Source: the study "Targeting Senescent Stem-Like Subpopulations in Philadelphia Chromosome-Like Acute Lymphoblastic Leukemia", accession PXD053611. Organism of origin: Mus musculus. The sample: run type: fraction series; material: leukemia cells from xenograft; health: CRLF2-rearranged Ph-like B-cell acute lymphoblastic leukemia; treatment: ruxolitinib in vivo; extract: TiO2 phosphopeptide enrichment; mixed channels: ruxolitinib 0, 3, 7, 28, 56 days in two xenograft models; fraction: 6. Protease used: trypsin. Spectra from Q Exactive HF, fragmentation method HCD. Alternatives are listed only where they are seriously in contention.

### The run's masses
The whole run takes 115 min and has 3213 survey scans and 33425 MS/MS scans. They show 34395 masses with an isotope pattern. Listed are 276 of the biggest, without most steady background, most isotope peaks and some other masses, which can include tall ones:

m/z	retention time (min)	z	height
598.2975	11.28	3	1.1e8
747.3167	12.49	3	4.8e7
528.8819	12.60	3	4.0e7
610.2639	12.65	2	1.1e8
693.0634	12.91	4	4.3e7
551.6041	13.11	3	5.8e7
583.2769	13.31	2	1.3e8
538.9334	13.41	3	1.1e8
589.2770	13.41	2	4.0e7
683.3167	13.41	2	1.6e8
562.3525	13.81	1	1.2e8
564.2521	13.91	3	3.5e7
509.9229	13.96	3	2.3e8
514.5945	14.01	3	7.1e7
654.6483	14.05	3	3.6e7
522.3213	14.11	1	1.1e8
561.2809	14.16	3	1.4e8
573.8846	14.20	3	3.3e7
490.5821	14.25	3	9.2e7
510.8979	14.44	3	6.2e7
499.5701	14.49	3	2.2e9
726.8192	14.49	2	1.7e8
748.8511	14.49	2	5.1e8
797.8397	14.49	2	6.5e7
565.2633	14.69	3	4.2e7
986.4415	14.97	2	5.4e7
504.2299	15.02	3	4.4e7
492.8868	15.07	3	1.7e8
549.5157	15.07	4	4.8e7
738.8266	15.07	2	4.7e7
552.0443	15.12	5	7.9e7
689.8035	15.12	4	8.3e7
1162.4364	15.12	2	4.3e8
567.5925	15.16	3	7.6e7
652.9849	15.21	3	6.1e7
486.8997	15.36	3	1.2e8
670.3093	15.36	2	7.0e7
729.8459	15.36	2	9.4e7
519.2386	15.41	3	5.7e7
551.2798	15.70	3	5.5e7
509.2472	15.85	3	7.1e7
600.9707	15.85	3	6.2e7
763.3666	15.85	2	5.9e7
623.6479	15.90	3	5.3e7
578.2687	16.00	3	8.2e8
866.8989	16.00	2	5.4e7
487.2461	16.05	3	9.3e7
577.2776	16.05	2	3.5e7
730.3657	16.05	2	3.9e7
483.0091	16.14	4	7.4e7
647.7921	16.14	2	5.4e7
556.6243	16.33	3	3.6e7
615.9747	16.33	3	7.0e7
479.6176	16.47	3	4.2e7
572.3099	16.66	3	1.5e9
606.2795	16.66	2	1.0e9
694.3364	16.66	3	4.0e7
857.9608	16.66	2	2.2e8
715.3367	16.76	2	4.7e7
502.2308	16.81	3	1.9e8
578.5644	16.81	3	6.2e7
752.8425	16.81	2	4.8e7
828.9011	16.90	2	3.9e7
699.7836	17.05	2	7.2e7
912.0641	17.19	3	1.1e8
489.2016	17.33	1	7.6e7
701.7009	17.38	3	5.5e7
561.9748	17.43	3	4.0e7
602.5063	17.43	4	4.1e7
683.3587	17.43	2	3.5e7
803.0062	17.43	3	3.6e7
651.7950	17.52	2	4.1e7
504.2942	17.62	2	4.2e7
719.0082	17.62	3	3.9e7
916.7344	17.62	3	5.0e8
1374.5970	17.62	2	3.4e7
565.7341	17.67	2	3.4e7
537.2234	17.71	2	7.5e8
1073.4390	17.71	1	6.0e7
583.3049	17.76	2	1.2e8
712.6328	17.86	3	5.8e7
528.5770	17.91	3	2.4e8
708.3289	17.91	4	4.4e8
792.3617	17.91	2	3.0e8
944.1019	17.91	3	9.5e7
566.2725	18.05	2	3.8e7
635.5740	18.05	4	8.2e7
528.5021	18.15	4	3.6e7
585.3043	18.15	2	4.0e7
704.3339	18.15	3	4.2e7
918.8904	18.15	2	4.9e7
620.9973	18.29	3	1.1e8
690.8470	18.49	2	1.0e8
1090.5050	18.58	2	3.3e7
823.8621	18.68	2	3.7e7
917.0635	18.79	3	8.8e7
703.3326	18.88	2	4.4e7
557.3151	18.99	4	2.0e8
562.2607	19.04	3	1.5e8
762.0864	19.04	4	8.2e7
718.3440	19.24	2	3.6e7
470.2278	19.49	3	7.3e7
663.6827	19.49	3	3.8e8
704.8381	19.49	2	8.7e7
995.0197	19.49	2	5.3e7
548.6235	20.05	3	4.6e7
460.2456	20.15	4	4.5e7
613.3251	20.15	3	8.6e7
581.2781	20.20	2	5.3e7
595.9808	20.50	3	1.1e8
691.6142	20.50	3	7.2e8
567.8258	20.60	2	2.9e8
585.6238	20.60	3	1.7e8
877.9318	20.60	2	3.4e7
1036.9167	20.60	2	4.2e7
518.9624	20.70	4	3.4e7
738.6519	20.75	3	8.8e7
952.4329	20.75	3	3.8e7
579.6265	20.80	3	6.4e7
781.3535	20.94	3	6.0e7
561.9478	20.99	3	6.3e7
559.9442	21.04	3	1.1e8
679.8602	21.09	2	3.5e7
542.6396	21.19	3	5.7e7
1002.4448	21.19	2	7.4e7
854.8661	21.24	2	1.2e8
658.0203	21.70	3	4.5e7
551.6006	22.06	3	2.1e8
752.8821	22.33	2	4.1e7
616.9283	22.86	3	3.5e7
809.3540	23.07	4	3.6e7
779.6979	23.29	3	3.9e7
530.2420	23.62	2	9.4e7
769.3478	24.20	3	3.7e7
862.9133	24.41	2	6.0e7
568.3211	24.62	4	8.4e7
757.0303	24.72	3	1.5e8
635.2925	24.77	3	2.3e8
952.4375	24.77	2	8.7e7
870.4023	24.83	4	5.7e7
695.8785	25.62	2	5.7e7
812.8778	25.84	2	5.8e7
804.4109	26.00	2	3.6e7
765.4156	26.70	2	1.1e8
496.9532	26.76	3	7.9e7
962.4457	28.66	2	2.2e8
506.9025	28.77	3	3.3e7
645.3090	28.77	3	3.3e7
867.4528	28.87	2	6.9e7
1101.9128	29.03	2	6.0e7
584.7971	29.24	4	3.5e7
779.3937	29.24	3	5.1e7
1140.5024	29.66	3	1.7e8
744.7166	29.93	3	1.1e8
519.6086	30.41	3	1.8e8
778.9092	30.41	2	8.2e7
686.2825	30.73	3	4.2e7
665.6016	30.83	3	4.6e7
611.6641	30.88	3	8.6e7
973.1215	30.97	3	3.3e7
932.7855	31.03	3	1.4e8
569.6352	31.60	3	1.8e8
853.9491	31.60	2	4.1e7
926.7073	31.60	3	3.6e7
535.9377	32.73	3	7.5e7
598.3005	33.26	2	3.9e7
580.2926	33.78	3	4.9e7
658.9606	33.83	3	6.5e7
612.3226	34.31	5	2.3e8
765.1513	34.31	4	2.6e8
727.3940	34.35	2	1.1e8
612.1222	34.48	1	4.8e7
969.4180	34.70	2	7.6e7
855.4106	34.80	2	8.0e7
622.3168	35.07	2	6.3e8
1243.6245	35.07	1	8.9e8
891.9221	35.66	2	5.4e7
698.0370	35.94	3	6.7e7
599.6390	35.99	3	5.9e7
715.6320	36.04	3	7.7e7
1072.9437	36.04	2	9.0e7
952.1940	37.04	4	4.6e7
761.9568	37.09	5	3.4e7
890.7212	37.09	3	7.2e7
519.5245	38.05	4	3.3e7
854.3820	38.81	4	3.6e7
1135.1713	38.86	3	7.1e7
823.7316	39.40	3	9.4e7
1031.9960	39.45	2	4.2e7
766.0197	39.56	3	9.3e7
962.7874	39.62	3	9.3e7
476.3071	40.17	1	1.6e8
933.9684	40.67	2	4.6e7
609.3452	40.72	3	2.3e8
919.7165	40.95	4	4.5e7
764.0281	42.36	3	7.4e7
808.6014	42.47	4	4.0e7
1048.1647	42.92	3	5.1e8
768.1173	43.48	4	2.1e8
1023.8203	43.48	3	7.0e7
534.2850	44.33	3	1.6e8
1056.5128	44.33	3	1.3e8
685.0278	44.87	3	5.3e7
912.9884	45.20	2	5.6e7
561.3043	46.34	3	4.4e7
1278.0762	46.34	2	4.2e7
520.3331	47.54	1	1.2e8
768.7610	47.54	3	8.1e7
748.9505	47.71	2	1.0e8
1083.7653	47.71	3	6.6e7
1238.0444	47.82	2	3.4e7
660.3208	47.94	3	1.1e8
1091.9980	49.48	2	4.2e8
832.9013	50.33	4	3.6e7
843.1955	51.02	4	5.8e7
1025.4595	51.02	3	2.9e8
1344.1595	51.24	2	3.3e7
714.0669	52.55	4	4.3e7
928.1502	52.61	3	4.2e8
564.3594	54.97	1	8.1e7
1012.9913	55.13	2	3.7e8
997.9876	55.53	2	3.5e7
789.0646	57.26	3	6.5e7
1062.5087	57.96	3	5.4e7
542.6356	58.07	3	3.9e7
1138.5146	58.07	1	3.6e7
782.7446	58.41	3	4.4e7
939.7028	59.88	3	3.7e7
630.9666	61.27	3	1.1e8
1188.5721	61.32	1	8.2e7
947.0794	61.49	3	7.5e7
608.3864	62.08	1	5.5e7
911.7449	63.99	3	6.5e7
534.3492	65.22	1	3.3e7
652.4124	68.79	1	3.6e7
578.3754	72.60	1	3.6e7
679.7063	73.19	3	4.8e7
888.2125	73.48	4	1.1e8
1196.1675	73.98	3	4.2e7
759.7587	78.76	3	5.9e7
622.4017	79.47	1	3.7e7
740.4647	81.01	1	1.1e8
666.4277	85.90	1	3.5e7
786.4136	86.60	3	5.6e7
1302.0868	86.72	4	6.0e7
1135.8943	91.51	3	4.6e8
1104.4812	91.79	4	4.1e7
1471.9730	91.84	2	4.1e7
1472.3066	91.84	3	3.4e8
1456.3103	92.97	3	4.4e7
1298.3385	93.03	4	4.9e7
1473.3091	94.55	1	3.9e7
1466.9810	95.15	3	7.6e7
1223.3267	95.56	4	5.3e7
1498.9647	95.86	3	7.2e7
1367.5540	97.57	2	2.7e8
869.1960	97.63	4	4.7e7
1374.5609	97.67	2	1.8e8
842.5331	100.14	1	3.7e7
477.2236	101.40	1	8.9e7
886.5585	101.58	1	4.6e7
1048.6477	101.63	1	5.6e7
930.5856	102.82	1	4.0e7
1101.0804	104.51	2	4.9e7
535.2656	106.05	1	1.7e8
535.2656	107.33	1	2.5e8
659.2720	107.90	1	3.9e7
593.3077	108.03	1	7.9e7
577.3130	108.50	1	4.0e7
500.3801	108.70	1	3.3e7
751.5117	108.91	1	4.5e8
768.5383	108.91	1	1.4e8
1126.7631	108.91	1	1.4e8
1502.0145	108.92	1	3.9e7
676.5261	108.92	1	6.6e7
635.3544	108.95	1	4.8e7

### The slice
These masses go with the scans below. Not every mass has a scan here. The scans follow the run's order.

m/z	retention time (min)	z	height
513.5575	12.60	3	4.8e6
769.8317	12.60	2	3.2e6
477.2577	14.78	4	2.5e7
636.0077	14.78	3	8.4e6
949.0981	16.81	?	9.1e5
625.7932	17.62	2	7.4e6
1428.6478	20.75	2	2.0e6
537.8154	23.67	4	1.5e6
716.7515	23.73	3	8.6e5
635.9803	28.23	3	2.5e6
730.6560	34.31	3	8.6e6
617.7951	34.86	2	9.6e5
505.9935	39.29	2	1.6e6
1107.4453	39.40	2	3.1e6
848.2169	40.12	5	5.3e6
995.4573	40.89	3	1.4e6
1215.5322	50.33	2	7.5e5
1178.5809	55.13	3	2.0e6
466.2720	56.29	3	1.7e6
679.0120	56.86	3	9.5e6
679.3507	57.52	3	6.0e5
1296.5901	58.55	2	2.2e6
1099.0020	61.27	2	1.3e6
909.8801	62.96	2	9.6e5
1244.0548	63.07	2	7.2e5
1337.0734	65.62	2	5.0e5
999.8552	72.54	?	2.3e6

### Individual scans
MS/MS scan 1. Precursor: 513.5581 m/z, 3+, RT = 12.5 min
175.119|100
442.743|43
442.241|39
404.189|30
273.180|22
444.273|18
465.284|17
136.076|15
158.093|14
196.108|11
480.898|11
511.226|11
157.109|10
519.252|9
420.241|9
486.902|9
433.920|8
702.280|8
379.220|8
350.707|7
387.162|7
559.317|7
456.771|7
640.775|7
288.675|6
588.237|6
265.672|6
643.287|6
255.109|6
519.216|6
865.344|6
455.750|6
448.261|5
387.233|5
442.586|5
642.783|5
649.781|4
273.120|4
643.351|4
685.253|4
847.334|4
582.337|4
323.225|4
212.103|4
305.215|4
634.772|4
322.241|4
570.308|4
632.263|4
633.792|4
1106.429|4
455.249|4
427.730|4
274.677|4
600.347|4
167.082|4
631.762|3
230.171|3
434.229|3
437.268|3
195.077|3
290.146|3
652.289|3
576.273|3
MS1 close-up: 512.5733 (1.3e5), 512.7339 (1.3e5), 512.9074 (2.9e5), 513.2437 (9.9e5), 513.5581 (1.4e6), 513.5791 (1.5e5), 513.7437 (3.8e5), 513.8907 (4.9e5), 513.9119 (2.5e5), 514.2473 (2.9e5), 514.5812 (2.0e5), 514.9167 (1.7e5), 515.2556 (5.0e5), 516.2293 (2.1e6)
Potential peptides:
#1 (+304.21)-DRYNS(+79.97)DNDR: near certain, 99%
Marked peaks: 136.076 is Imm-Y, 157.109 is y1-H2O, 158.093 is y1-NH3, 175.119 is y1, 273.120 is y2-NH3, 288.675 is b2++, 290.146 is y2, 305.215 is intact tag, 387.162 is y3-NH3, 404.189 is y3, 420.241 is b1, 480.898 is precursor-H3PO4+++, 511.226 is y8-H3PO4++, 519.216 is y4, 519.252 is b6-H3PO4++, 559.317 is b2-NH3, 576.273 is b7-H3PO4++, 588.237 is y5-H3PO4, 633.792 is b8-H3PO4++, 702.280 is y6-H3PO4, 865.344 is y7-H3PO4

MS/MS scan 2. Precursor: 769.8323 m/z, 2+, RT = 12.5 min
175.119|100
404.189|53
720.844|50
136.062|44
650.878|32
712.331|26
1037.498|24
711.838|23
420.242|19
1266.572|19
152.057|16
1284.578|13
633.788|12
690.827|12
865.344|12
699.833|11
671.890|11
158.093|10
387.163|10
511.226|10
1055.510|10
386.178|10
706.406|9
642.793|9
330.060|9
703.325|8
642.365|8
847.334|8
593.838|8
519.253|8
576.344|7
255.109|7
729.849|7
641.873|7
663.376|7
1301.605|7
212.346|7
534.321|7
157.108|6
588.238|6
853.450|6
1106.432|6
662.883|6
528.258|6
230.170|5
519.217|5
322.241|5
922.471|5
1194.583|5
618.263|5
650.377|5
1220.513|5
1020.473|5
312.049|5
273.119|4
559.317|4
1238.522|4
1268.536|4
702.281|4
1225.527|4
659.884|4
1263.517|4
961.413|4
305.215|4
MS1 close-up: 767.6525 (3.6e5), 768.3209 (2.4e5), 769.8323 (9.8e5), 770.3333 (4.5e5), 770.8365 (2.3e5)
Same neutral mass as scan 1, in a different charge state and at about the same time. Shared peaks include that scan's b1, y1, y3 and y4.
Potential peptides:
#1 (+304.21)-DRYNS(+79.97)DNDR: near certain, 99%
Marked peaks: 157.108 is y1-H2O, 158.093 is y1-NH3, 175.119 is y1, 273.119 is y2-NH3, 305.215 is intact tag, 386.178 is y3-H2O, 387.163 is y3-NH3, 404.189 is y3, 420.242 is b1, 511.226 is y8-H3PO4++, 519.217 is y4, 519.253 is b6-H3PO4++, 559.317 is b2-NH3, 576.344 is b2, 588.238 is y5-H3PO4, 633.788 is b8-H3PO4++, 702.281 is y6-H3PO4, 720.844 is precursor-H3PO4++, 853.450 is b4, 865.344 is y7-H3PO4, 922.471 is b5-H3PO4, 1037.498 is b6-H3PO4, 1266.572 is b8-H3PO4

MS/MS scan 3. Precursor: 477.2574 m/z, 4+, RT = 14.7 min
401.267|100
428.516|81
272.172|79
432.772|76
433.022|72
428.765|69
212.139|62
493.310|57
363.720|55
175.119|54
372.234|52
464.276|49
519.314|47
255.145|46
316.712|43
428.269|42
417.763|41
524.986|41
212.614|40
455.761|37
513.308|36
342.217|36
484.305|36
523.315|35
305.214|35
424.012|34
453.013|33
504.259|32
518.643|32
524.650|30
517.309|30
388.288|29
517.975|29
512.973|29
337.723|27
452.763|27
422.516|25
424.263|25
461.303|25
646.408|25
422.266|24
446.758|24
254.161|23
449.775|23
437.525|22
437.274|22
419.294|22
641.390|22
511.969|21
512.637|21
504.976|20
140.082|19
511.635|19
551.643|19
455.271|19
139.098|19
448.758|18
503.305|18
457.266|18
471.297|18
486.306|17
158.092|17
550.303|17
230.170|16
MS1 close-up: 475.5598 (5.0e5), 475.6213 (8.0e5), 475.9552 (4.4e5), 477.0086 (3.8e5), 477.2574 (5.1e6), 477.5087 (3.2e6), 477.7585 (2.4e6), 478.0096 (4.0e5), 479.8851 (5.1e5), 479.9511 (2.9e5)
Potential peptides:
#1 (+304.21)-RGRS(+79.97)PS(+79.97)PK(+304.21)PR: near certain, 99%
Marked peaks: 158.092 is y1-NH3, 175.119 is y1, 254.161 is y2-H2O, 255.145 is y2-NH3, 272.172 is y2, 305.214 is intact tag, 337.723 is b3++, 372.234 is b4-H3PO4++, 401.267 is y4++, 452.763 is precursor-H3PO4++++, 453.013 is precursor-H3PO4++++ iso1, 484.305 is y6-H3PO4++, 504.259 is b6-H3PO4++

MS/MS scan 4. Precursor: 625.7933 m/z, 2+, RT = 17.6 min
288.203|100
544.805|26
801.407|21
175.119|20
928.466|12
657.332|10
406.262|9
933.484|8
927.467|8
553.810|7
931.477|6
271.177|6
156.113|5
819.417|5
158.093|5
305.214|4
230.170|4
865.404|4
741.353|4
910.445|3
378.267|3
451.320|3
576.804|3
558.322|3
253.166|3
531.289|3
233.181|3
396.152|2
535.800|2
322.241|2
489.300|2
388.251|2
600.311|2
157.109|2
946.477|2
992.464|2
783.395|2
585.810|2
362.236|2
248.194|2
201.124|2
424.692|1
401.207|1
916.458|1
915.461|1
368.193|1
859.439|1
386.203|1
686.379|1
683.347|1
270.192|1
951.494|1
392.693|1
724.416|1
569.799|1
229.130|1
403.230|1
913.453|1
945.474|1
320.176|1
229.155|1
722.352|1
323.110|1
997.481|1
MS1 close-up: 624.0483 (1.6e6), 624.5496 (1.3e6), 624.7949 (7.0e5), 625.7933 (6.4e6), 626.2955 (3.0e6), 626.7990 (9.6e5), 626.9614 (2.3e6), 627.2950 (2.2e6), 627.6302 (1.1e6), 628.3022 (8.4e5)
Potential peptides:
#1 (+304.21)-TM(+15.99)S(+79.97)QDLR: near certain, 98%
Marked peaks: 157.109 is y1-H2O, 158.093 is y1-NH3, 175.119 is y1, 270.192 is y2-H2O, 271.177 is y2-NH3, 288.203 is y2, 305.214 is intact tag, 378.267 is a1, 386.203 is y3-NH3, 403.230 is y3, 406.262 is b1, 489.300 is b2-CH4SO, 531.289 is y4, 576.804 is precursor-H3PO4++, 600.311 is y5-H3PO4, 865.404 is b5-H3PO4

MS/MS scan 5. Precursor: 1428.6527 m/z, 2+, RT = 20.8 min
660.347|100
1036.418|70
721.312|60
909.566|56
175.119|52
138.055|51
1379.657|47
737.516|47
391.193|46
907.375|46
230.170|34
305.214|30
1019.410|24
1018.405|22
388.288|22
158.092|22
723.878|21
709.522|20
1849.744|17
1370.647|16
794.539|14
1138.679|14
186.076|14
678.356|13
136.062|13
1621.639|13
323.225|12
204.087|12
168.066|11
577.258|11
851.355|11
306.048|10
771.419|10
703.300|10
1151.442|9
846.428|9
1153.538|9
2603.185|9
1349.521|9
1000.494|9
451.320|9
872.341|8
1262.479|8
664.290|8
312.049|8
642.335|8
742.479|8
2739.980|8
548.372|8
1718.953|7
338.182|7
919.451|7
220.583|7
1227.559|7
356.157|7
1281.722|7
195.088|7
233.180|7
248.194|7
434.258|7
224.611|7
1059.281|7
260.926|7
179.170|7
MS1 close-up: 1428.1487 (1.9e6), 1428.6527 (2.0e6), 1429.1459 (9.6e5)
Potential peptides:
#1 (+304.21)-K(+304.21)GDVEGSQS(+79.97)Q(+0.98)DEGEGSGESER: toss-up, 55%
#2 (+304.21)-K(+304.21)GDVEGSQ(+0.98)S(+79.97)QDEGEGSGESER: long shot, 15%
#3 (+304.21)-K(+304.21)GDVEGSQS(+79.97)QDEGEGSGESER selected as M+1: long shot, 15%
#4 something else: long shot, 15%
Marked peaks for the leading candidate: 158.092 is y1-NH3, 175.119 is y1, 305.214 is intact tag, 391.193 is y3, 577.258 is y5, 664.290 is y6, 703.300 is y7-H2O, 709.522 is a1, 721.312 is y7, 737.516 is b1, 794.539 is b2, 907.375 is y9, 909.566 is b3, 1018.405 is y10-H2O, 1019.410 is y10-H2O iso1, 1036.418 is y10, 1151.442 is y11, 1262.479 is y12-H2O, 1281.722 is b7, 1349.521 is y13-H3PO4, 1379.657 is precursor-H3PO4++, 1849.744 is y18-H3PO4

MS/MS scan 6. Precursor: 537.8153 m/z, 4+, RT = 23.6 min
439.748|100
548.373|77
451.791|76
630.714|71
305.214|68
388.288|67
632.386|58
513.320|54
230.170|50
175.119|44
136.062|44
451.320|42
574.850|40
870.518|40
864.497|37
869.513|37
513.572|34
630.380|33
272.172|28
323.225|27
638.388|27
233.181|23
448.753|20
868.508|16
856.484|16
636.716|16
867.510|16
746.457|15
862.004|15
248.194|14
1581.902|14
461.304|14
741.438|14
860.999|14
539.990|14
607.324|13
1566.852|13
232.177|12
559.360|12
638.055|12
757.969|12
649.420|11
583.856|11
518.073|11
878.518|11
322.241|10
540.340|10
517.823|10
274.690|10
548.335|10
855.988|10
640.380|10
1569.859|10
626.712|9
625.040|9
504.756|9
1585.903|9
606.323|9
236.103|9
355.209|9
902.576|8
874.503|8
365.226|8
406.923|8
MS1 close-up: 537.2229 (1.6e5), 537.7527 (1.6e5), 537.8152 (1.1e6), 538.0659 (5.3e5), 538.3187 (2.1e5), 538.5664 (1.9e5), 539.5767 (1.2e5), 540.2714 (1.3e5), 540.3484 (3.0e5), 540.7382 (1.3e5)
Potential peptides:
#1 (+42.01)-GDK(+304.21)K(+304.21)S(+79.97)PTRPK(+304.21): very likely, 90%
Marked peaks: 274.690 is y2++, 305.214 is intact tag, 355.209 is internal PTR, 451.320 is y1, 451.791 is y5++, 513.320 is precursor-H3PO4++++, 513.572 is precursor-H3PO4++++ iso1, 540.340 is b4++, 548.373 is y2, 574.850 is b5-H3PO4++, 902.576 is y5

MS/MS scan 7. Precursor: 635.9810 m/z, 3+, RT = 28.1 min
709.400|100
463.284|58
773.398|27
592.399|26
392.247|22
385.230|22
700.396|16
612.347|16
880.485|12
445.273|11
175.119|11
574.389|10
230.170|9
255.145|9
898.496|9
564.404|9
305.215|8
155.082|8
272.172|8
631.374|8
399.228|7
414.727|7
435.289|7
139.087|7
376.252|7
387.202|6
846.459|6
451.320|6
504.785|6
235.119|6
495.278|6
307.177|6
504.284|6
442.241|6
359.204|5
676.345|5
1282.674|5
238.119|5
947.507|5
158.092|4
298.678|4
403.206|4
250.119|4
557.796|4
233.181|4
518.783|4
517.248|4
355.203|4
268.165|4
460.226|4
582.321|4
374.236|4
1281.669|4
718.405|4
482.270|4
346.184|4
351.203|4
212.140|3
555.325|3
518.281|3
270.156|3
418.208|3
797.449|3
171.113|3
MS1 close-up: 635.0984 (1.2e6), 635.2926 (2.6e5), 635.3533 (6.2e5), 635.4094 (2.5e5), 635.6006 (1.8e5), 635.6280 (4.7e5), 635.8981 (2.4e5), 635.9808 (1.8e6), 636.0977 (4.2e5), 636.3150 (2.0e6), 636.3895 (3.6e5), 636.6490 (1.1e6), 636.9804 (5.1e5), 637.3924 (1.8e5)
Potential peptides:
#1 (+304.21)-SAPAS(+79.97)PTHPGLM(+15.99)SPR: likely, 65%
#2 (+304.21)-SAPASPT(+79.97)HPGLM(+15.99)SPR: long shot, 30%
Marked peaks for the leading candidate: 158.092 is y1-NH3, 175.119 is y1, 255.145 is y2-NH3, 268.165 is internal PGL, 272.172 is y2, 305.215 is intact tag, 355.203 is y7-CH4SO++, 359.204 is y3, 387.202 is y7++, 392.247 is b1, 435.289 is a2, 442.241 is y4-CH4SO, 445.273 is b2-H2O, 463.284 is b2, 518.281 is b8-H3PO4++, 518.783 is b8-H3PO4++ iso1, 555.325 is y5-CH4SO, 612.347 is y6-CH4SO, 631.374 is b4, 676.345 is y6, 700.396 is b5-H3PO4, 709.400 is y7-CH4SO, 773.398 is y7, 797.449 is b6-H3PO4, 846.459 is y8-CH4SO, 898.496 is b7-H3PO4, 947.507 is y9-CH4SO

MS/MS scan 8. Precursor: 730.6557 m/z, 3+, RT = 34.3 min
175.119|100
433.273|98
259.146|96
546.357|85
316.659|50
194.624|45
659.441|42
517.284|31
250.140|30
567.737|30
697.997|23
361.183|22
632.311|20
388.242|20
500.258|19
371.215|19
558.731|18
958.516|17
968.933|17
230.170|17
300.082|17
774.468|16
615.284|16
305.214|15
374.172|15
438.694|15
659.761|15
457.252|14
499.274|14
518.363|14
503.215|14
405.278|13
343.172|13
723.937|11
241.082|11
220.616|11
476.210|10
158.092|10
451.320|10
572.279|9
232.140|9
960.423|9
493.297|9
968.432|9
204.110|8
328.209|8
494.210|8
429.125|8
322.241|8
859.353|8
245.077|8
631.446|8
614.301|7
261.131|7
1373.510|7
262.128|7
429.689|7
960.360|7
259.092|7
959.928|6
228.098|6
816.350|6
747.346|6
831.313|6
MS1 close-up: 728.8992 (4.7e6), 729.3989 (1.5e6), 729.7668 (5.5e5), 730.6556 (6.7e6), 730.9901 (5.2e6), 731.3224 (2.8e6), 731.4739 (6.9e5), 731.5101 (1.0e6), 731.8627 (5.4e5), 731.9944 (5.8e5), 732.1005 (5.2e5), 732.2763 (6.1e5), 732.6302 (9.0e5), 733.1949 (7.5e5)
Potential peptides:
#1 (+304.21)-QLLDS(+79.97)DEEEDDEGRR: near certain, 99%
Marked peaks: 158.092 is y1-NH3, 175.119 is y1, 194.624 is y3++, 241.082 is internal EE-H2O, 245.077 is internal DE, 250.140 is y4-H2O++, 259.092 is internal EE, 259.146 is y4++, 305.214 is intact tag, 316.659 is y5++, 343.172 is internal EGR, 371.215 is y3-NH3, 374.172 is y6++, 388.242 is y3, 405.278 is a1, 429.689 is y7-H2O++, 433.273 is b1, 438.694 is y7++, 494.210 is y8-H2O++, 499.274 is y4-H2O, 500.258 is y4-NH3, 503.215 is y8++, 517.284 is y4, 518.363 is a2, 546.357 is b2, 558.731 is y9-H2O++, 567.737 is y9++, 614.301 is y5-H2O, 615.284 is y5-NH3, 631.446 is a3, 632.311 is y5, 659.441 is b3, 659.761 is y11-H3PO4++, 697.997 is precursor-H3PO4+++, 774.468 is b4, 859.353 is y7-NH3, 958.516 is b6-H3PO4

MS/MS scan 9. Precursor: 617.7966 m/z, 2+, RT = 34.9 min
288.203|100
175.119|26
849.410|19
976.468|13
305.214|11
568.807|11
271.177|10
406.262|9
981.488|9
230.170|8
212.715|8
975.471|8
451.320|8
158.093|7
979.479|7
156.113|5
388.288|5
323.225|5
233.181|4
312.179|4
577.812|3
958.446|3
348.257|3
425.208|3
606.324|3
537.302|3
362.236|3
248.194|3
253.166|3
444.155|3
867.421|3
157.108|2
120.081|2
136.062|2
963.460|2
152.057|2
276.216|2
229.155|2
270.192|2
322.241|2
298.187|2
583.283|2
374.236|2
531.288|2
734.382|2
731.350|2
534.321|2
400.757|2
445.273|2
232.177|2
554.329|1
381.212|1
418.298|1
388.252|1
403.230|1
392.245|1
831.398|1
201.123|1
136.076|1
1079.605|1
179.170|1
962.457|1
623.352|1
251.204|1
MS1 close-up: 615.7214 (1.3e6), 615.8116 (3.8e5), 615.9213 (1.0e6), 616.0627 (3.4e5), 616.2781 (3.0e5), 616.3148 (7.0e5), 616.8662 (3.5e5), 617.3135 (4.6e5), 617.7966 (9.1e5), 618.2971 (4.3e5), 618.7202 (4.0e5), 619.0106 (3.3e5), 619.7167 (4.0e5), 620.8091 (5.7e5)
Relative to scan 4, the neutral mass is about 15.99 Da lighter. The peaks in common include that scan's b1, y1, y2, y3 and y4.
Potential peptides:
#1 (+304.21)-TMS(+79.97)QDLR: near certain, 99%
Marked peaks: 157.108 is y1-H2O, 158.093 is y1-NH3, 175.119 is y1, 270.192 is y2-H2O, 271.177 is y2-NH3, 288.203 is y2, 305.214 is intact tag, 403.230 is y3, 406.262 is b1, 531.288 is y4, 537.302 is b2, 568.807 is precursor-H3PO4++, 606.324 is b3-H3PO4, 731.350 is y6-H3PO4, 734.382 is b4-H3PO4, 849.410 is b5-H3PO4

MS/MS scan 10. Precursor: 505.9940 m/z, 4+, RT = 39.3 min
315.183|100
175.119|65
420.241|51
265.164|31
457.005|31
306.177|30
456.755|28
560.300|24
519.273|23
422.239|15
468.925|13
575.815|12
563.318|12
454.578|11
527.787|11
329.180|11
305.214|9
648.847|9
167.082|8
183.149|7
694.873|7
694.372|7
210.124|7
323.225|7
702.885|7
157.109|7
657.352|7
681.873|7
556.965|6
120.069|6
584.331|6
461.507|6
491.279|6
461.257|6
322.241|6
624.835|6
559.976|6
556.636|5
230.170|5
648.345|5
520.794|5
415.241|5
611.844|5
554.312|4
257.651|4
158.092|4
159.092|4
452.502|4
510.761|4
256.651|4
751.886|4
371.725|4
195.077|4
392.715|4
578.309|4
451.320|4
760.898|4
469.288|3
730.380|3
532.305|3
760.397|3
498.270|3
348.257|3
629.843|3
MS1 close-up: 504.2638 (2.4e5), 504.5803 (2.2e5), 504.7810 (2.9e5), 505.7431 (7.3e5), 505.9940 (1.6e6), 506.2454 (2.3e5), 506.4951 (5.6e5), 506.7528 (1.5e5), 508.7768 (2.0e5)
Potential peptides:
#1 (+304.21)-DAS(+79.97)PINRWS(+79.97)PTRR selected as M+1: near certain, 98%
Marked peaks: 157.109 is y1-H2O, 158.092 is y1-NH3, 159.092 is Imm-W, 175.119 is y1, 256.651 is y4-NH3++, 265.164 is y4++, 305.214 is intact tag, 392.715 is y6-H3PO4++, 415.241 is y3-NH3, 420.241 is b1, 491.279 is b2, 520.794 is b7-H3PO4++, 527.787 is y8-H3PO4++, 560.300 is b3-H3PO4, 584.331 is y9-H3PO4++, 657.352 is b4-H3PO4, 751.886 is y12-H3PO4++

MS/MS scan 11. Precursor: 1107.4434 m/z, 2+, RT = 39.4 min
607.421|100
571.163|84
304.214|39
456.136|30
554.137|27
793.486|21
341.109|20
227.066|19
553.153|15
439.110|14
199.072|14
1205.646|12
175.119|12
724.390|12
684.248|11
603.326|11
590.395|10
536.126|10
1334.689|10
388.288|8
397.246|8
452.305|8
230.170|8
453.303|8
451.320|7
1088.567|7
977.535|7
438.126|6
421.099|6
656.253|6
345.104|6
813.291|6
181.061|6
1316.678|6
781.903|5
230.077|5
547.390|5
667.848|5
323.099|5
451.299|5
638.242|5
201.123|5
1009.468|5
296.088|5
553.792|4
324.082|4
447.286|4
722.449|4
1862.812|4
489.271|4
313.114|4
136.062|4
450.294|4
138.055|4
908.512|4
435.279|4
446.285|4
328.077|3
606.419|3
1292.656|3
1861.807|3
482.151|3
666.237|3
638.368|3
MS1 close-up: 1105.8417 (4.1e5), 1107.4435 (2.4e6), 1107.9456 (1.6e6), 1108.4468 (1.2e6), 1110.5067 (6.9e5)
Potential peptides:
#1 (+42.01)-S(+79.97)DNDDIEVES(+79.97)DADK(+304.21)R: near certain, 99%
Marked peaks: 175.119 is y1, 227.066 is b2-H3PO4, 230.077 is internal DN, 341.109 is b3-H3PO4, 345.104 is internal DND, 456.136 is b4-H3PO4, 553.792 is y7-H3PO4++, 571.163 is b5-H3PO4, 590.395 is y2-NH3, 603.326 is y8-H3PO4++, 607.421 is y2, 667.848 is y9-H3PO4++, 684.248 is b6-H3PO4, 722.449 is y3, 724.390 is y10-H3PO4++, 781.903 is y11-H3PO4++, 793.486 is y4, 813.291 is b7-H3PO4, 908.512 is y5, 977.535 is y6-H3PO4, 1205.646 is y8-H3PO4, 1334.689 is y9-H3PO4

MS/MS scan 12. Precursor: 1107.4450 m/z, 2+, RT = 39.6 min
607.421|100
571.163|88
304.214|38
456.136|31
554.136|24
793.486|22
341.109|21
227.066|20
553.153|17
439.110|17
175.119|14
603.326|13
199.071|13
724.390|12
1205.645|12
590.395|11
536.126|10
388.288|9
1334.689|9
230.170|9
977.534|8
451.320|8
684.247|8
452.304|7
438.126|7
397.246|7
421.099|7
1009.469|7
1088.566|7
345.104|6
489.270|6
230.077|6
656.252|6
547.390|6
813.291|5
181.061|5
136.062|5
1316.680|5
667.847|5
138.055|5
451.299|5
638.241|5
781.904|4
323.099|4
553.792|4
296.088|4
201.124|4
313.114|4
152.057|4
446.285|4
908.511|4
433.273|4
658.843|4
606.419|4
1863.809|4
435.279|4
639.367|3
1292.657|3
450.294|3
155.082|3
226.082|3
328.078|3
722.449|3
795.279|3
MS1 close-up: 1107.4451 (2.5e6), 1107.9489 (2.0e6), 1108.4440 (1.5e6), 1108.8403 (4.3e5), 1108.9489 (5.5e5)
The same precursor as scan 11 and at about the same time. Recurring here: scan 11's y1, y2, y3, y4 and y5.
Potential peptides:
#1 (+42.01)-S(+79.97)DNDDIEVES(+79.97)DADK(+304.21)R: near certain, 99%
Marked peaks: 175.119 is y1, 227.066 is b2-H3PO4, 230.077 is internal DN, 341.109 is b3-H3PO4, 345.104 is internal DND, 456.136 is b4-H3PO4, 553.792 is y7-H3PO4++, 571.163 is b5-H3PO4, 590.395 is y2-NH3, 603.326 is y8-H3PO4++, 607.421 is y2, 667.847 is y9-H3PO4++, 684.247 is b6-H3PO4, 722.449 is y3, 724.390 is y10-H3PO4++, 781.904 is y11-H3PO4++, 793.486 is y4, 813.291 is b7-H3PO4, 908.511 is y5, 977.534 is y6-H3PO4, 1205.645 is y8-H3PO4, 1334.689 is y9-H3PO4

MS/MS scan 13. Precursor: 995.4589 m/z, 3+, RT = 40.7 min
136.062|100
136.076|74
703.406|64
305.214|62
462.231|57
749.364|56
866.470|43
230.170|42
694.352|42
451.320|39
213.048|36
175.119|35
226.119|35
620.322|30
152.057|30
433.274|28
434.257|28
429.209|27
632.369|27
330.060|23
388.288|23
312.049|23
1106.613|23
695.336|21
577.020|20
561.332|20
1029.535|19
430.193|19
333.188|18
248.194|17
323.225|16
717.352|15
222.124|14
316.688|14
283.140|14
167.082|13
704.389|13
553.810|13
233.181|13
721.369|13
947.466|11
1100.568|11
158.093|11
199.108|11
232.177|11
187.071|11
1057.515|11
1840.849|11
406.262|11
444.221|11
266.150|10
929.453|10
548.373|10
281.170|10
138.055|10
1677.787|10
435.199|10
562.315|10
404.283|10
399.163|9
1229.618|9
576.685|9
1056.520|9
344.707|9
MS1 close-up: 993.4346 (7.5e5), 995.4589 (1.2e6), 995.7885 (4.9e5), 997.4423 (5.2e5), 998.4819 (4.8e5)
Potential peptides:
#1 (+304.21)-EGEEPTVYSDDEEPK(+304.21)DET(+79.97)AR: very likely, 90%
Marked peaks: 136.076 is Imm-Y, 158.093 is y1-NH3, 175.119 is y1, 305.214 is intact tag, 406.262 is a1, 434.257 is b1, 620.322 is b3, 721.369 is a4, 749.364 is b4, 929.453 is b6-H2O, 947.466 is b6, 1677.787 is y12-H3PO4, 1840.849 is y13-H3PO4

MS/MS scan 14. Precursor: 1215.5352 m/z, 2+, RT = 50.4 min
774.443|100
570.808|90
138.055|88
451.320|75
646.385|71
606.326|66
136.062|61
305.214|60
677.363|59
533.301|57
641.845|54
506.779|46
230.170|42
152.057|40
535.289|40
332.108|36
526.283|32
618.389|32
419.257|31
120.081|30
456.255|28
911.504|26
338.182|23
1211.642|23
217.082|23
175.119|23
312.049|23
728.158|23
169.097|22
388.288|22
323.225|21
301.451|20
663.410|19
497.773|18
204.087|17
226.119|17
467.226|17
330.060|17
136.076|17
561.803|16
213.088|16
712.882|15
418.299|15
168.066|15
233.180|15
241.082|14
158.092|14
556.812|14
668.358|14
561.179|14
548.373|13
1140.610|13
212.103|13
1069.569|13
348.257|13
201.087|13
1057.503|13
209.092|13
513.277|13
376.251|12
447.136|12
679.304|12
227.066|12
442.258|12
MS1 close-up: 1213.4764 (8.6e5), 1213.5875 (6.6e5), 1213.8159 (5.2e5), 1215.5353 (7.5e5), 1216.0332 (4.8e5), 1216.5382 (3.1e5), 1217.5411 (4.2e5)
Potential peptides:
#1 (+304.21)-NGGIQHTGAAAAAAEFNDDT(+79.97)D: near certain, 99%
Marked peaks: 120.081 is Imm-F, 217.082 is y2-H3PO4, 305.214 is intact tag, 332.108 is y3-H3PO4, 419.257 is b1, 447.136 is y4-H3PO4, 533.301 is b3, 561.179 is y5-H3PO4, 606.326 is b10++, 618.389 is a4, 641.845 is b11++, 646.385 is b4, 668.358 is b12-H2O++, 677.363 is b12++, 712.882 is b13++, 774.443 is b5, 911.504 is b6, 1069.569 is b8, 1140.610 is b9, 1211.642 is b10

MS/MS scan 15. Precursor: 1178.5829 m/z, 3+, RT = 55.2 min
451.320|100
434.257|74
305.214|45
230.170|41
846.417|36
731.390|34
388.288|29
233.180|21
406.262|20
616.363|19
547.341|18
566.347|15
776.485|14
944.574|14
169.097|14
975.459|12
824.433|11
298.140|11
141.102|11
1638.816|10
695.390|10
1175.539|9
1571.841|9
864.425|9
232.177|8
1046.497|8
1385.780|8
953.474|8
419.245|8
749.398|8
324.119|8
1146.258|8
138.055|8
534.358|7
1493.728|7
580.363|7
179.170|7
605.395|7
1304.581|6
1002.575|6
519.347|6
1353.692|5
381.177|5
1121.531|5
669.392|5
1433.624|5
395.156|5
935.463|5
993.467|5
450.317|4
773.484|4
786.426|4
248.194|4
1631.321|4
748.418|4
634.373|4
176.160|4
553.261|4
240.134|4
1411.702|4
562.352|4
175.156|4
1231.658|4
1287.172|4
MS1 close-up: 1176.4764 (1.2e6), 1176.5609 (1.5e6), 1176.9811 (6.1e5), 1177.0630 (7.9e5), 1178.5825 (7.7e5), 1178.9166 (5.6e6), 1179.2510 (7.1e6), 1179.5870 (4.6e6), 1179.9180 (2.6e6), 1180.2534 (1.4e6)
Potential peptides: unknown

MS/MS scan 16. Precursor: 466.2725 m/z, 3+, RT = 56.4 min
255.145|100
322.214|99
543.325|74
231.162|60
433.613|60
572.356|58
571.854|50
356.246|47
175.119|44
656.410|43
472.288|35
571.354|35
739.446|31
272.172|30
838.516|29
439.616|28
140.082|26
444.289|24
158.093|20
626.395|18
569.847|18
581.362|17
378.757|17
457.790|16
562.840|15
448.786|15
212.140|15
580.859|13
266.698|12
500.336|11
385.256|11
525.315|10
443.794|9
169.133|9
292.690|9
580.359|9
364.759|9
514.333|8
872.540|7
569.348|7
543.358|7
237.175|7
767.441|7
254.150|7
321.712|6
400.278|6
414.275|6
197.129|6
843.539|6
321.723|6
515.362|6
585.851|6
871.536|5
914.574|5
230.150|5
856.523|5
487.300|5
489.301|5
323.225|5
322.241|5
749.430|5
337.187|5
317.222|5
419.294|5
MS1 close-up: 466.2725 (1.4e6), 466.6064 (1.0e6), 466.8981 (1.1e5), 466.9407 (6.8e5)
Potential peptides:
#1 (+304.21)-RVT(+79.97)IASLPR: near certain, 99%
Marked peaks: 158.093 is y1-NH3, 175.119 is y1, 231.162 is b1++, 255.145 is y2-NH3, 272.172 is y2, 322.214 is b3-H3PO4++, 378.757 is b4-H3PO4++, 385.256 is y3, 414.275 is b5-H3PO4++, 433.613 is precursor-H3PO4+++, 457.790 is b6-H3PO4++, 472.288 is y4, 514.333 is b7-H3PO4++, 525.315 is y5-H2O, 543.325 is y5, 543.358 is b2-NH3, 656.410 is y6, 739.446 is y7-H3PO4, 838.516 is y8-H3PO4, 914.574 is b6-H3PO4

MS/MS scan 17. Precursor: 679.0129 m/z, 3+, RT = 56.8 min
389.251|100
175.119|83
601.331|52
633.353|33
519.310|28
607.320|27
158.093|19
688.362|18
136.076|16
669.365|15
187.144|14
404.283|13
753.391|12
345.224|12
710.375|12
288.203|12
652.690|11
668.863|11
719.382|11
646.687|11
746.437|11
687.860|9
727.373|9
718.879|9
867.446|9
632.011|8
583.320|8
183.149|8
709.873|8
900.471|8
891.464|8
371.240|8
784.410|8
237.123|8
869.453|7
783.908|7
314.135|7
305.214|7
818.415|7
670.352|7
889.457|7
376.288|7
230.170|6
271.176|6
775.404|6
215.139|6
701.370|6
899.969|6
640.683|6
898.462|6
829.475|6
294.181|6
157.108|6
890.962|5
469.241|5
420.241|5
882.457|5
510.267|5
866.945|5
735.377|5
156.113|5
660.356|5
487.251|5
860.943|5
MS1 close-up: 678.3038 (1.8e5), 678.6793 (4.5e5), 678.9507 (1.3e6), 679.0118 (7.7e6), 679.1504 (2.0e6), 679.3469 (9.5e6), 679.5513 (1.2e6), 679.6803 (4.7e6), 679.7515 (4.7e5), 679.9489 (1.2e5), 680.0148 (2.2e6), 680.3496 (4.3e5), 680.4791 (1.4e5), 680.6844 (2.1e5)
Potential peptides:
#1 (+304.21)-VDNLTYRTS(+79.97)PDTLR: toss-up, 55%
#2 (+304.21)-VDNLTYRT(+79.97)SPDTLR: long shot, 25%
#3 (+304.21)-VDNLT(+79.97)YRTSPDTLR: long shot, 15%
Marked peaks for the leading candidate: 136.076 is Imm-Y, 157.108 is y1-H2O, 158.093 is y1-NH3, 175.119 is y1, 187.144 is internal LT-CO, 215.139 is internal LT, 271.176 is y2-NH3, 288.203 is y2, 305.214 is intact tag, 314.135 is internal PDT, 371.240 is y3-H2O, 376.288 is a1, 389.251 is y3, 404.283 is b1, 487.251 is y4-NH3, 519.310 is b2, 583.320 is y5-H2O, 601.331 is y5, 633.353 is b3, 668.863 is b9-H3PO4++, 669.365 is b9-H3PO4++ iso1, 670.352 is y6-H3PO4, 709.873 is y12-H3PO4++, 710.375 is y12-H3PO4++ iso1, 746.437 is b4, 829.475 is b5-H2O

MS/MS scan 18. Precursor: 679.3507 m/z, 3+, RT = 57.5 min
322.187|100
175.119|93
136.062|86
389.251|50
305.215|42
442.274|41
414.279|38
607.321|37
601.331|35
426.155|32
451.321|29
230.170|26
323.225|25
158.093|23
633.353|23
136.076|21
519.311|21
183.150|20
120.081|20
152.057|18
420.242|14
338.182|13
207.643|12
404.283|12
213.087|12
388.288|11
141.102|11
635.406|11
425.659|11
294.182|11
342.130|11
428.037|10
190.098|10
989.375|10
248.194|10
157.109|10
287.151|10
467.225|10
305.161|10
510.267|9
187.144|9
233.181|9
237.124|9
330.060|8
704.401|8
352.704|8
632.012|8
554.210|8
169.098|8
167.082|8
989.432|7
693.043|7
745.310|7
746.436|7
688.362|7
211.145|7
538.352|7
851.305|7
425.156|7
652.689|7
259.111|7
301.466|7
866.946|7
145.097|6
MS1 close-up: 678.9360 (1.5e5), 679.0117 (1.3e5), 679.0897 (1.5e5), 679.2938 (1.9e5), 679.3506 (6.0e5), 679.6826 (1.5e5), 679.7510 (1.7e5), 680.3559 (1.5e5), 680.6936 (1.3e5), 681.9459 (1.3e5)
Potential peptides:
#1 (+304.21)-VDNLTY(+79.97)RTSPDTLR selected as M+1: long shot, 30%
#2 (+304.21)-VDNLT(+79.97)YRTSPDTLR selected as M+1: long shot, 25%
#3 (+304.21)-VDNLTYRT(+79.97)SPDTLR selected as M+1: long shot, 15%
#4 (+304.21)-VDNLTYRTS(+79.97)PDTLR selected as M+1: long shot, 5%
#5 something else: long shot, 25%
Marked peaks for the leading candidate: 136.076 is Imm-Y, 157.109 is y1-H2O, 158.093 is y1-NH3, 175.119 is y1, 305.215 is intact tag, 389.251 is y3, 404.283 is b1, 519.311 is b2, 601.331 is y5, 633.353 is b3, 688.362 is y6, 746.436 is b4

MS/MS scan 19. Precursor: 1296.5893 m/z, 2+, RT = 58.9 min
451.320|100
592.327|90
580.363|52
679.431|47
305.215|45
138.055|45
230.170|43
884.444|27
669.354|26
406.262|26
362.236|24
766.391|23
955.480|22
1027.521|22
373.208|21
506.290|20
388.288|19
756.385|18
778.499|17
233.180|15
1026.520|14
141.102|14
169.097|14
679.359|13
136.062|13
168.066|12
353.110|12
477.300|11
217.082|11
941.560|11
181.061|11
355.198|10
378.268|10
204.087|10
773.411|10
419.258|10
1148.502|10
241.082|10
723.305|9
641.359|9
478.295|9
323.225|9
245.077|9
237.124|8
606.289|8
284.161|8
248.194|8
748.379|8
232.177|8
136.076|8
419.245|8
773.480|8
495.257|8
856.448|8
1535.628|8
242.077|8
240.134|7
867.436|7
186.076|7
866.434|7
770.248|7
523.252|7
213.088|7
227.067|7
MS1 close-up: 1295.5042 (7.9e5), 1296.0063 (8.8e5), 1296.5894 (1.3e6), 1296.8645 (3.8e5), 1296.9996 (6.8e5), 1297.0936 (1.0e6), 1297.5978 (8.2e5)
Potential peptides:
#1 (+304.21)-TADSSS(+79.97)SEDEEEYVVEK(+304.21): likely, 65%
#2 (+304.21)-TADSSSS(+79.97)EDEEEYVVEK(+304.21): long shot, 30%
Marked peaks for the leading candidate: 136.076 is Imm-Y, 305.215 is intact tag, 378.268 is a1, 406.262 is b1, 451.320 is y1, 477.300 is b2, 580.363 is y2, 592.327 is b3, 679.359 is b4, 679.431 is y3, 748.379 is b5-H2O, 766.391 is b5, 778.499 is y4, 941.560 is y5

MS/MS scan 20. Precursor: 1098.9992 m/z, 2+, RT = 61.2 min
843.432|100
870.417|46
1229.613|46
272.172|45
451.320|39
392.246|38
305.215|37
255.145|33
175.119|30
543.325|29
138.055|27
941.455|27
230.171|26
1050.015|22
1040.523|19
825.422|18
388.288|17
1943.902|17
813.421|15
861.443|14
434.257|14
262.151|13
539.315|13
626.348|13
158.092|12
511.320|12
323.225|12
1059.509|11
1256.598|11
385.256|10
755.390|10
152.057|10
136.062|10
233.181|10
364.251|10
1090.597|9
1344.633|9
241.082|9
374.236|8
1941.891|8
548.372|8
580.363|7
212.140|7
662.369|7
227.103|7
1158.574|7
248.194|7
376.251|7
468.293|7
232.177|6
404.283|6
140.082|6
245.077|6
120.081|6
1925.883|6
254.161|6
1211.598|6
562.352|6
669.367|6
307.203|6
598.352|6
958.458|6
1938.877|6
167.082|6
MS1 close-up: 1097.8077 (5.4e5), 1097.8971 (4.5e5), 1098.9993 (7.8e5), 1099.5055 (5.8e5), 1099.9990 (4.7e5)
Potential peptides:
#1 (+304.21)-SFSEDAVTDSSGS(+79.97)GTLPR: likely, 75%
#2 (+304.21)-SFSEDAVTDSS(+79.97)GSGTLPR: long shot, 10%
#3 (+304.21)-SFSEDAVTDSSGSGT(+79.97)LPR: long shot, 5%
#4 (+304.21)-SFSEDAVTDS(+79.97)SGSGTLPR: long shot, 5%
Marked peaks for the leading candidate: 120.081 is Imm-F, 158.092 is y1-NH3, 175.119 is y1, 245.077 is internal ED, 254.161 is y2-H2O, 255.145 is y2-NH3, 272.172 is y2, 305.215 is intact tag, 364.251 is a1, 385.256 is y3, 392.246 is b1, 468.293 is y4-H2O, 511.320 is a2, 539.315 is b2, 543.325 is y5, 598.352 is a3, 626.348 is b3, 669.367 is y7-H3PO4, 755.390 is b4, 843.432 is y9-H3PO4, 870.417 is b5, 941.455 is b6, 958.458 is y10-H3PO4, 1040.523 is b7, 1050.015 is precursor-H3PO4++, 1059.509 is y11-H3PO4, 1158.574 is y12-H3PO4, 1229.613 is y13-H3PO4, 1256.598 is b9, 1344.633 is y14-H3PO4

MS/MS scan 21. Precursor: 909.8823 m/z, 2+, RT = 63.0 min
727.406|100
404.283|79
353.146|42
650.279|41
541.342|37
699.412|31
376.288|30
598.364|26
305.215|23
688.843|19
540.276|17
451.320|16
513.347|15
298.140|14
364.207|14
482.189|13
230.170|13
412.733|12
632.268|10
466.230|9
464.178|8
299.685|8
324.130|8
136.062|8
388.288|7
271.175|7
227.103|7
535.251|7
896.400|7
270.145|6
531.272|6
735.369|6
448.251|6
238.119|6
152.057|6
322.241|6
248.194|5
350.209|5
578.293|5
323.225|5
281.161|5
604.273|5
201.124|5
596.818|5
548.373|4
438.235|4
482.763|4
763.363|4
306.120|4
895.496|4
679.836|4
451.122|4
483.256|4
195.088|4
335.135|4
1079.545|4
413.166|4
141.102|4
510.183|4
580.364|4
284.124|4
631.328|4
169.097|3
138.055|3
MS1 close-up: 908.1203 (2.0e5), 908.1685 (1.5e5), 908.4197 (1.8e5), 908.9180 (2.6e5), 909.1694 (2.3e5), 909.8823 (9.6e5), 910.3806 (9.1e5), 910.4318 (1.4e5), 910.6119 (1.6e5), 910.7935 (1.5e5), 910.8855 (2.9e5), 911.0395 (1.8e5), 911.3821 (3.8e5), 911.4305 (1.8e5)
Potential peptides:
#1 (+304.21)-VHGEPAS(+79.97)DLS(+79.97)DID: near certain, 99%
Marked peaks: 141.102 is internal PA-CO, 169.097 is internal PA, 195.088 is internal HG, 227.103 is internal EP, 284.124 is internal GEP, 298.140 is internal EPA, 305.215 is intact tag, 306.120 is internal HGE-H2O, 324.130 is internal HGE, 376.288 is a1, 404.283 is b1, 448.251 is b6++, 451.122 is internal PAS(+79.97)D, 482.763 is b7-H3PO4++, 513.347 is a2, 540.276 is b8-H3PO4++, 541.342 is b2, 596.818 is b9-H3PO4++, 598.364 is b3, 699.412 is a4, 727.406 is b4, 895.496 is b6, 1079.545 is b8-H3PO4

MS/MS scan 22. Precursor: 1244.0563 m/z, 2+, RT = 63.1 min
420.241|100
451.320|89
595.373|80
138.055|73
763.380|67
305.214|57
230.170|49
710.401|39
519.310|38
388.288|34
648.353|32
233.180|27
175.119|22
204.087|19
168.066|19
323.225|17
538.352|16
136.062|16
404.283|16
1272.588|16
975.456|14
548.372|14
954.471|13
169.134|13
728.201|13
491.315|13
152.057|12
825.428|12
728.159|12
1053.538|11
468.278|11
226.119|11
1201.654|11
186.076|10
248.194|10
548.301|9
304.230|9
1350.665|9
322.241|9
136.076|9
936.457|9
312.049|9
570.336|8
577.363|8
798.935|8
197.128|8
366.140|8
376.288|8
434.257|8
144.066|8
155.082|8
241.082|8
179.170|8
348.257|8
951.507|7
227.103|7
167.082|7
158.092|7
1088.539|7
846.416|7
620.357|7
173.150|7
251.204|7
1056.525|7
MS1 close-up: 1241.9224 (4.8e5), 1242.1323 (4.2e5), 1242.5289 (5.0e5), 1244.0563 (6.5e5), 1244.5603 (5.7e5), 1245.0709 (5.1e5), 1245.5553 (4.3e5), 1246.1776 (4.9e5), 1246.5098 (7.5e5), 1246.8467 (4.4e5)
Potential peptides:
#1 (+304.21)-DVEDM(+15.99)ELS(+79.97)DVEDDGSK(+304.21): near certain, 99%
Marked peaks: 305.214 is intact tag, 420.241 is b1, 451.320 is y1, 491.315 is a2, 519.310 is b2, 538.352 is y2, 577.363 is y3-H2O, 595.373 is y3, 620.357 is a3, 648.353 is b3, 710.401 is y4, 763.380 is b4, 825.428 is y5, 846.416 is b5-CH4SO, 936.457 is y6-H2O, 954.471 is y6, 975.456 is b6-CH4SO, 1053.538 is y7, 1088.539 is b7-CH4SO, 1350.665 is y10-H3PO4

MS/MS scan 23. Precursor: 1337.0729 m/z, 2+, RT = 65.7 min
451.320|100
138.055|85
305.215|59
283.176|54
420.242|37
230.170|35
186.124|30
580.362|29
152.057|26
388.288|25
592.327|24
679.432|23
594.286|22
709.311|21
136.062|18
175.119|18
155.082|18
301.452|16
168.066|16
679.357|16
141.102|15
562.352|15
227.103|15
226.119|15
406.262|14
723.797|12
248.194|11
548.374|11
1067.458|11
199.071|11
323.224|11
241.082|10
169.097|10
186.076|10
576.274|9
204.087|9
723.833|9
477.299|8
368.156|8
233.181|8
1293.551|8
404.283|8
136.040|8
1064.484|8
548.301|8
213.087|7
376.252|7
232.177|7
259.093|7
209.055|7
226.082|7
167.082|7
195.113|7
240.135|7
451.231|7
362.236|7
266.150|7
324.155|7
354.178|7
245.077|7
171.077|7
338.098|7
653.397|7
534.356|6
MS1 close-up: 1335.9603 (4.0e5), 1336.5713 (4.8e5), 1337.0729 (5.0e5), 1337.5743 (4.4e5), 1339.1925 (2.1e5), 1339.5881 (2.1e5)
Potential peptides:
#1 (+304.21)-TADSS(+79.97)S(+79.97)SEDEEEYVVEK(+304.21) selected as M+1: long shot, 25%
#2 (+304.21)-TADSS(+79.97)SS(+79.97)EDEEEYVVEK(+304.21) selected as M+1: long shot, 20%
#3 (+304.21)-TADSSS(+79.97)S(+79.97)EDEEEYVVEK(+304.21) selected as M+1: long shot, 15%
#4 (+304.21)-TADSS(+79.97)SSEDEEEY(+79.97)VVEK(+304.21) selected as M+1: long shot, 10%
#5 something else: long shot, 30%
Marked peaks for the leading candidate: 305.215 is intact tag, 406.262 is b1, 451.320 is y1, 477.299 is b2, 562.352 is y2-H2O, 580.362 is y2, 592.327 is b3, 679.357 is b4, 679.432 is y3

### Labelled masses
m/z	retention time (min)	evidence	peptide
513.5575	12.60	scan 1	(+304.21)-DRYNS(+79.97)DNDR
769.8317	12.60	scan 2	(+304.21)-DRYNS(+79.97)DNDR
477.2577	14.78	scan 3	(+304.21)-RGRS(+79.97)PS(+79.97)PK(+304.21)PR
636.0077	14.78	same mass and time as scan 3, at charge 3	(+304.21)-RGRS(+79.97)PS(+79.97)PK(+304.21)PR
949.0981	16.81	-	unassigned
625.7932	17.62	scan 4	(+304.21)-TM(+15.99)S(+79.97)QDLR
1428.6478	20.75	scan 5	(+304.21)-K(+304.21)GDVEGSQS(+79.97)Q(+0.98)DEGEGSGESER (uncertain)
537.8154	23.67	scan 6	(+42.01)-GDK(+304.21)K(+304.21)S(+79.97)PTRPK(+304.21)
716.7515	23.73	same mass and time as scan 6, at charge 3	(+42.01)-GDK(+304.21)K(+304.21)S(+79.97)PTRPK(+304.21)
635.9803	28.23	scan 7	(+304.21)-SAPAS(+79.97)PTHPGLM(+15.99)SPR (site uncertain)
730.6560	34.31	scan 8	(+304.21)-QLLDS(+79.97)DEEEDDEGRR
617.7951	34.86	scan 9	(+304.21)-TMS(+79.97)QDLR
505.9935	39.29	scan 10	(+304.21)-DAS(+79.97)PINRWS(+79.97)PTRR selected as M+1
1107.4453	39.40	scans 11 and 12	(+42.01)-S(+79.97)DNDDIEVES(+79.97)DADK(+304.21)R
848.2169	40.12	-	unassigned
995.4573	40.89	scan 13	(+304.21)-EGEEPTVYSDDEEPK(+304.21)DET(+79.97)AR
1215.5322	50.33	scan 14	(+304.21)-NGGIQHTGAAAAAAEFNDDT(+79.97)D
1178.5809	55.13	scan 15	unassigned
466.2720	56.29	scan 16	(+304.21)-RVT(+79.97)IASLPR
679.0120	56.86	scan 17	(+304.21)-VDNLTYRTS(+79.97)PDTLR (site uncertain)
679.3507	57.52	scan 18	(+304.21)-VDNLTY(+79.97)RTSPDTLR selected as M+1 (only a guess)
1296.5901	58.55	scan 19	(+304.21)-TADSSS(+79.97)SEDEEEYVVEK(+304.21) (site uncertain)
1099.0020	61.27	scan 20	(+304.21)-SFSEDAVTDSSGS(+79.97)GTLPR (site uncertain)
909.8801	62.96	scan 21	(+304.21)-VHGEPAS(+79.97)DLS(+79.97)DID
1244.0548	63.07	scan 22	(+304.21)-DVEDM(+15.99)ELS(+79.97)DVEDDGSK(+304.21)
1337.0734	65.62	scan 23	(+304.21)-TADSS(+79.97)S(+79.97)SEDEEEYVVEK(+304.21) selected as M+1 (only a guess)
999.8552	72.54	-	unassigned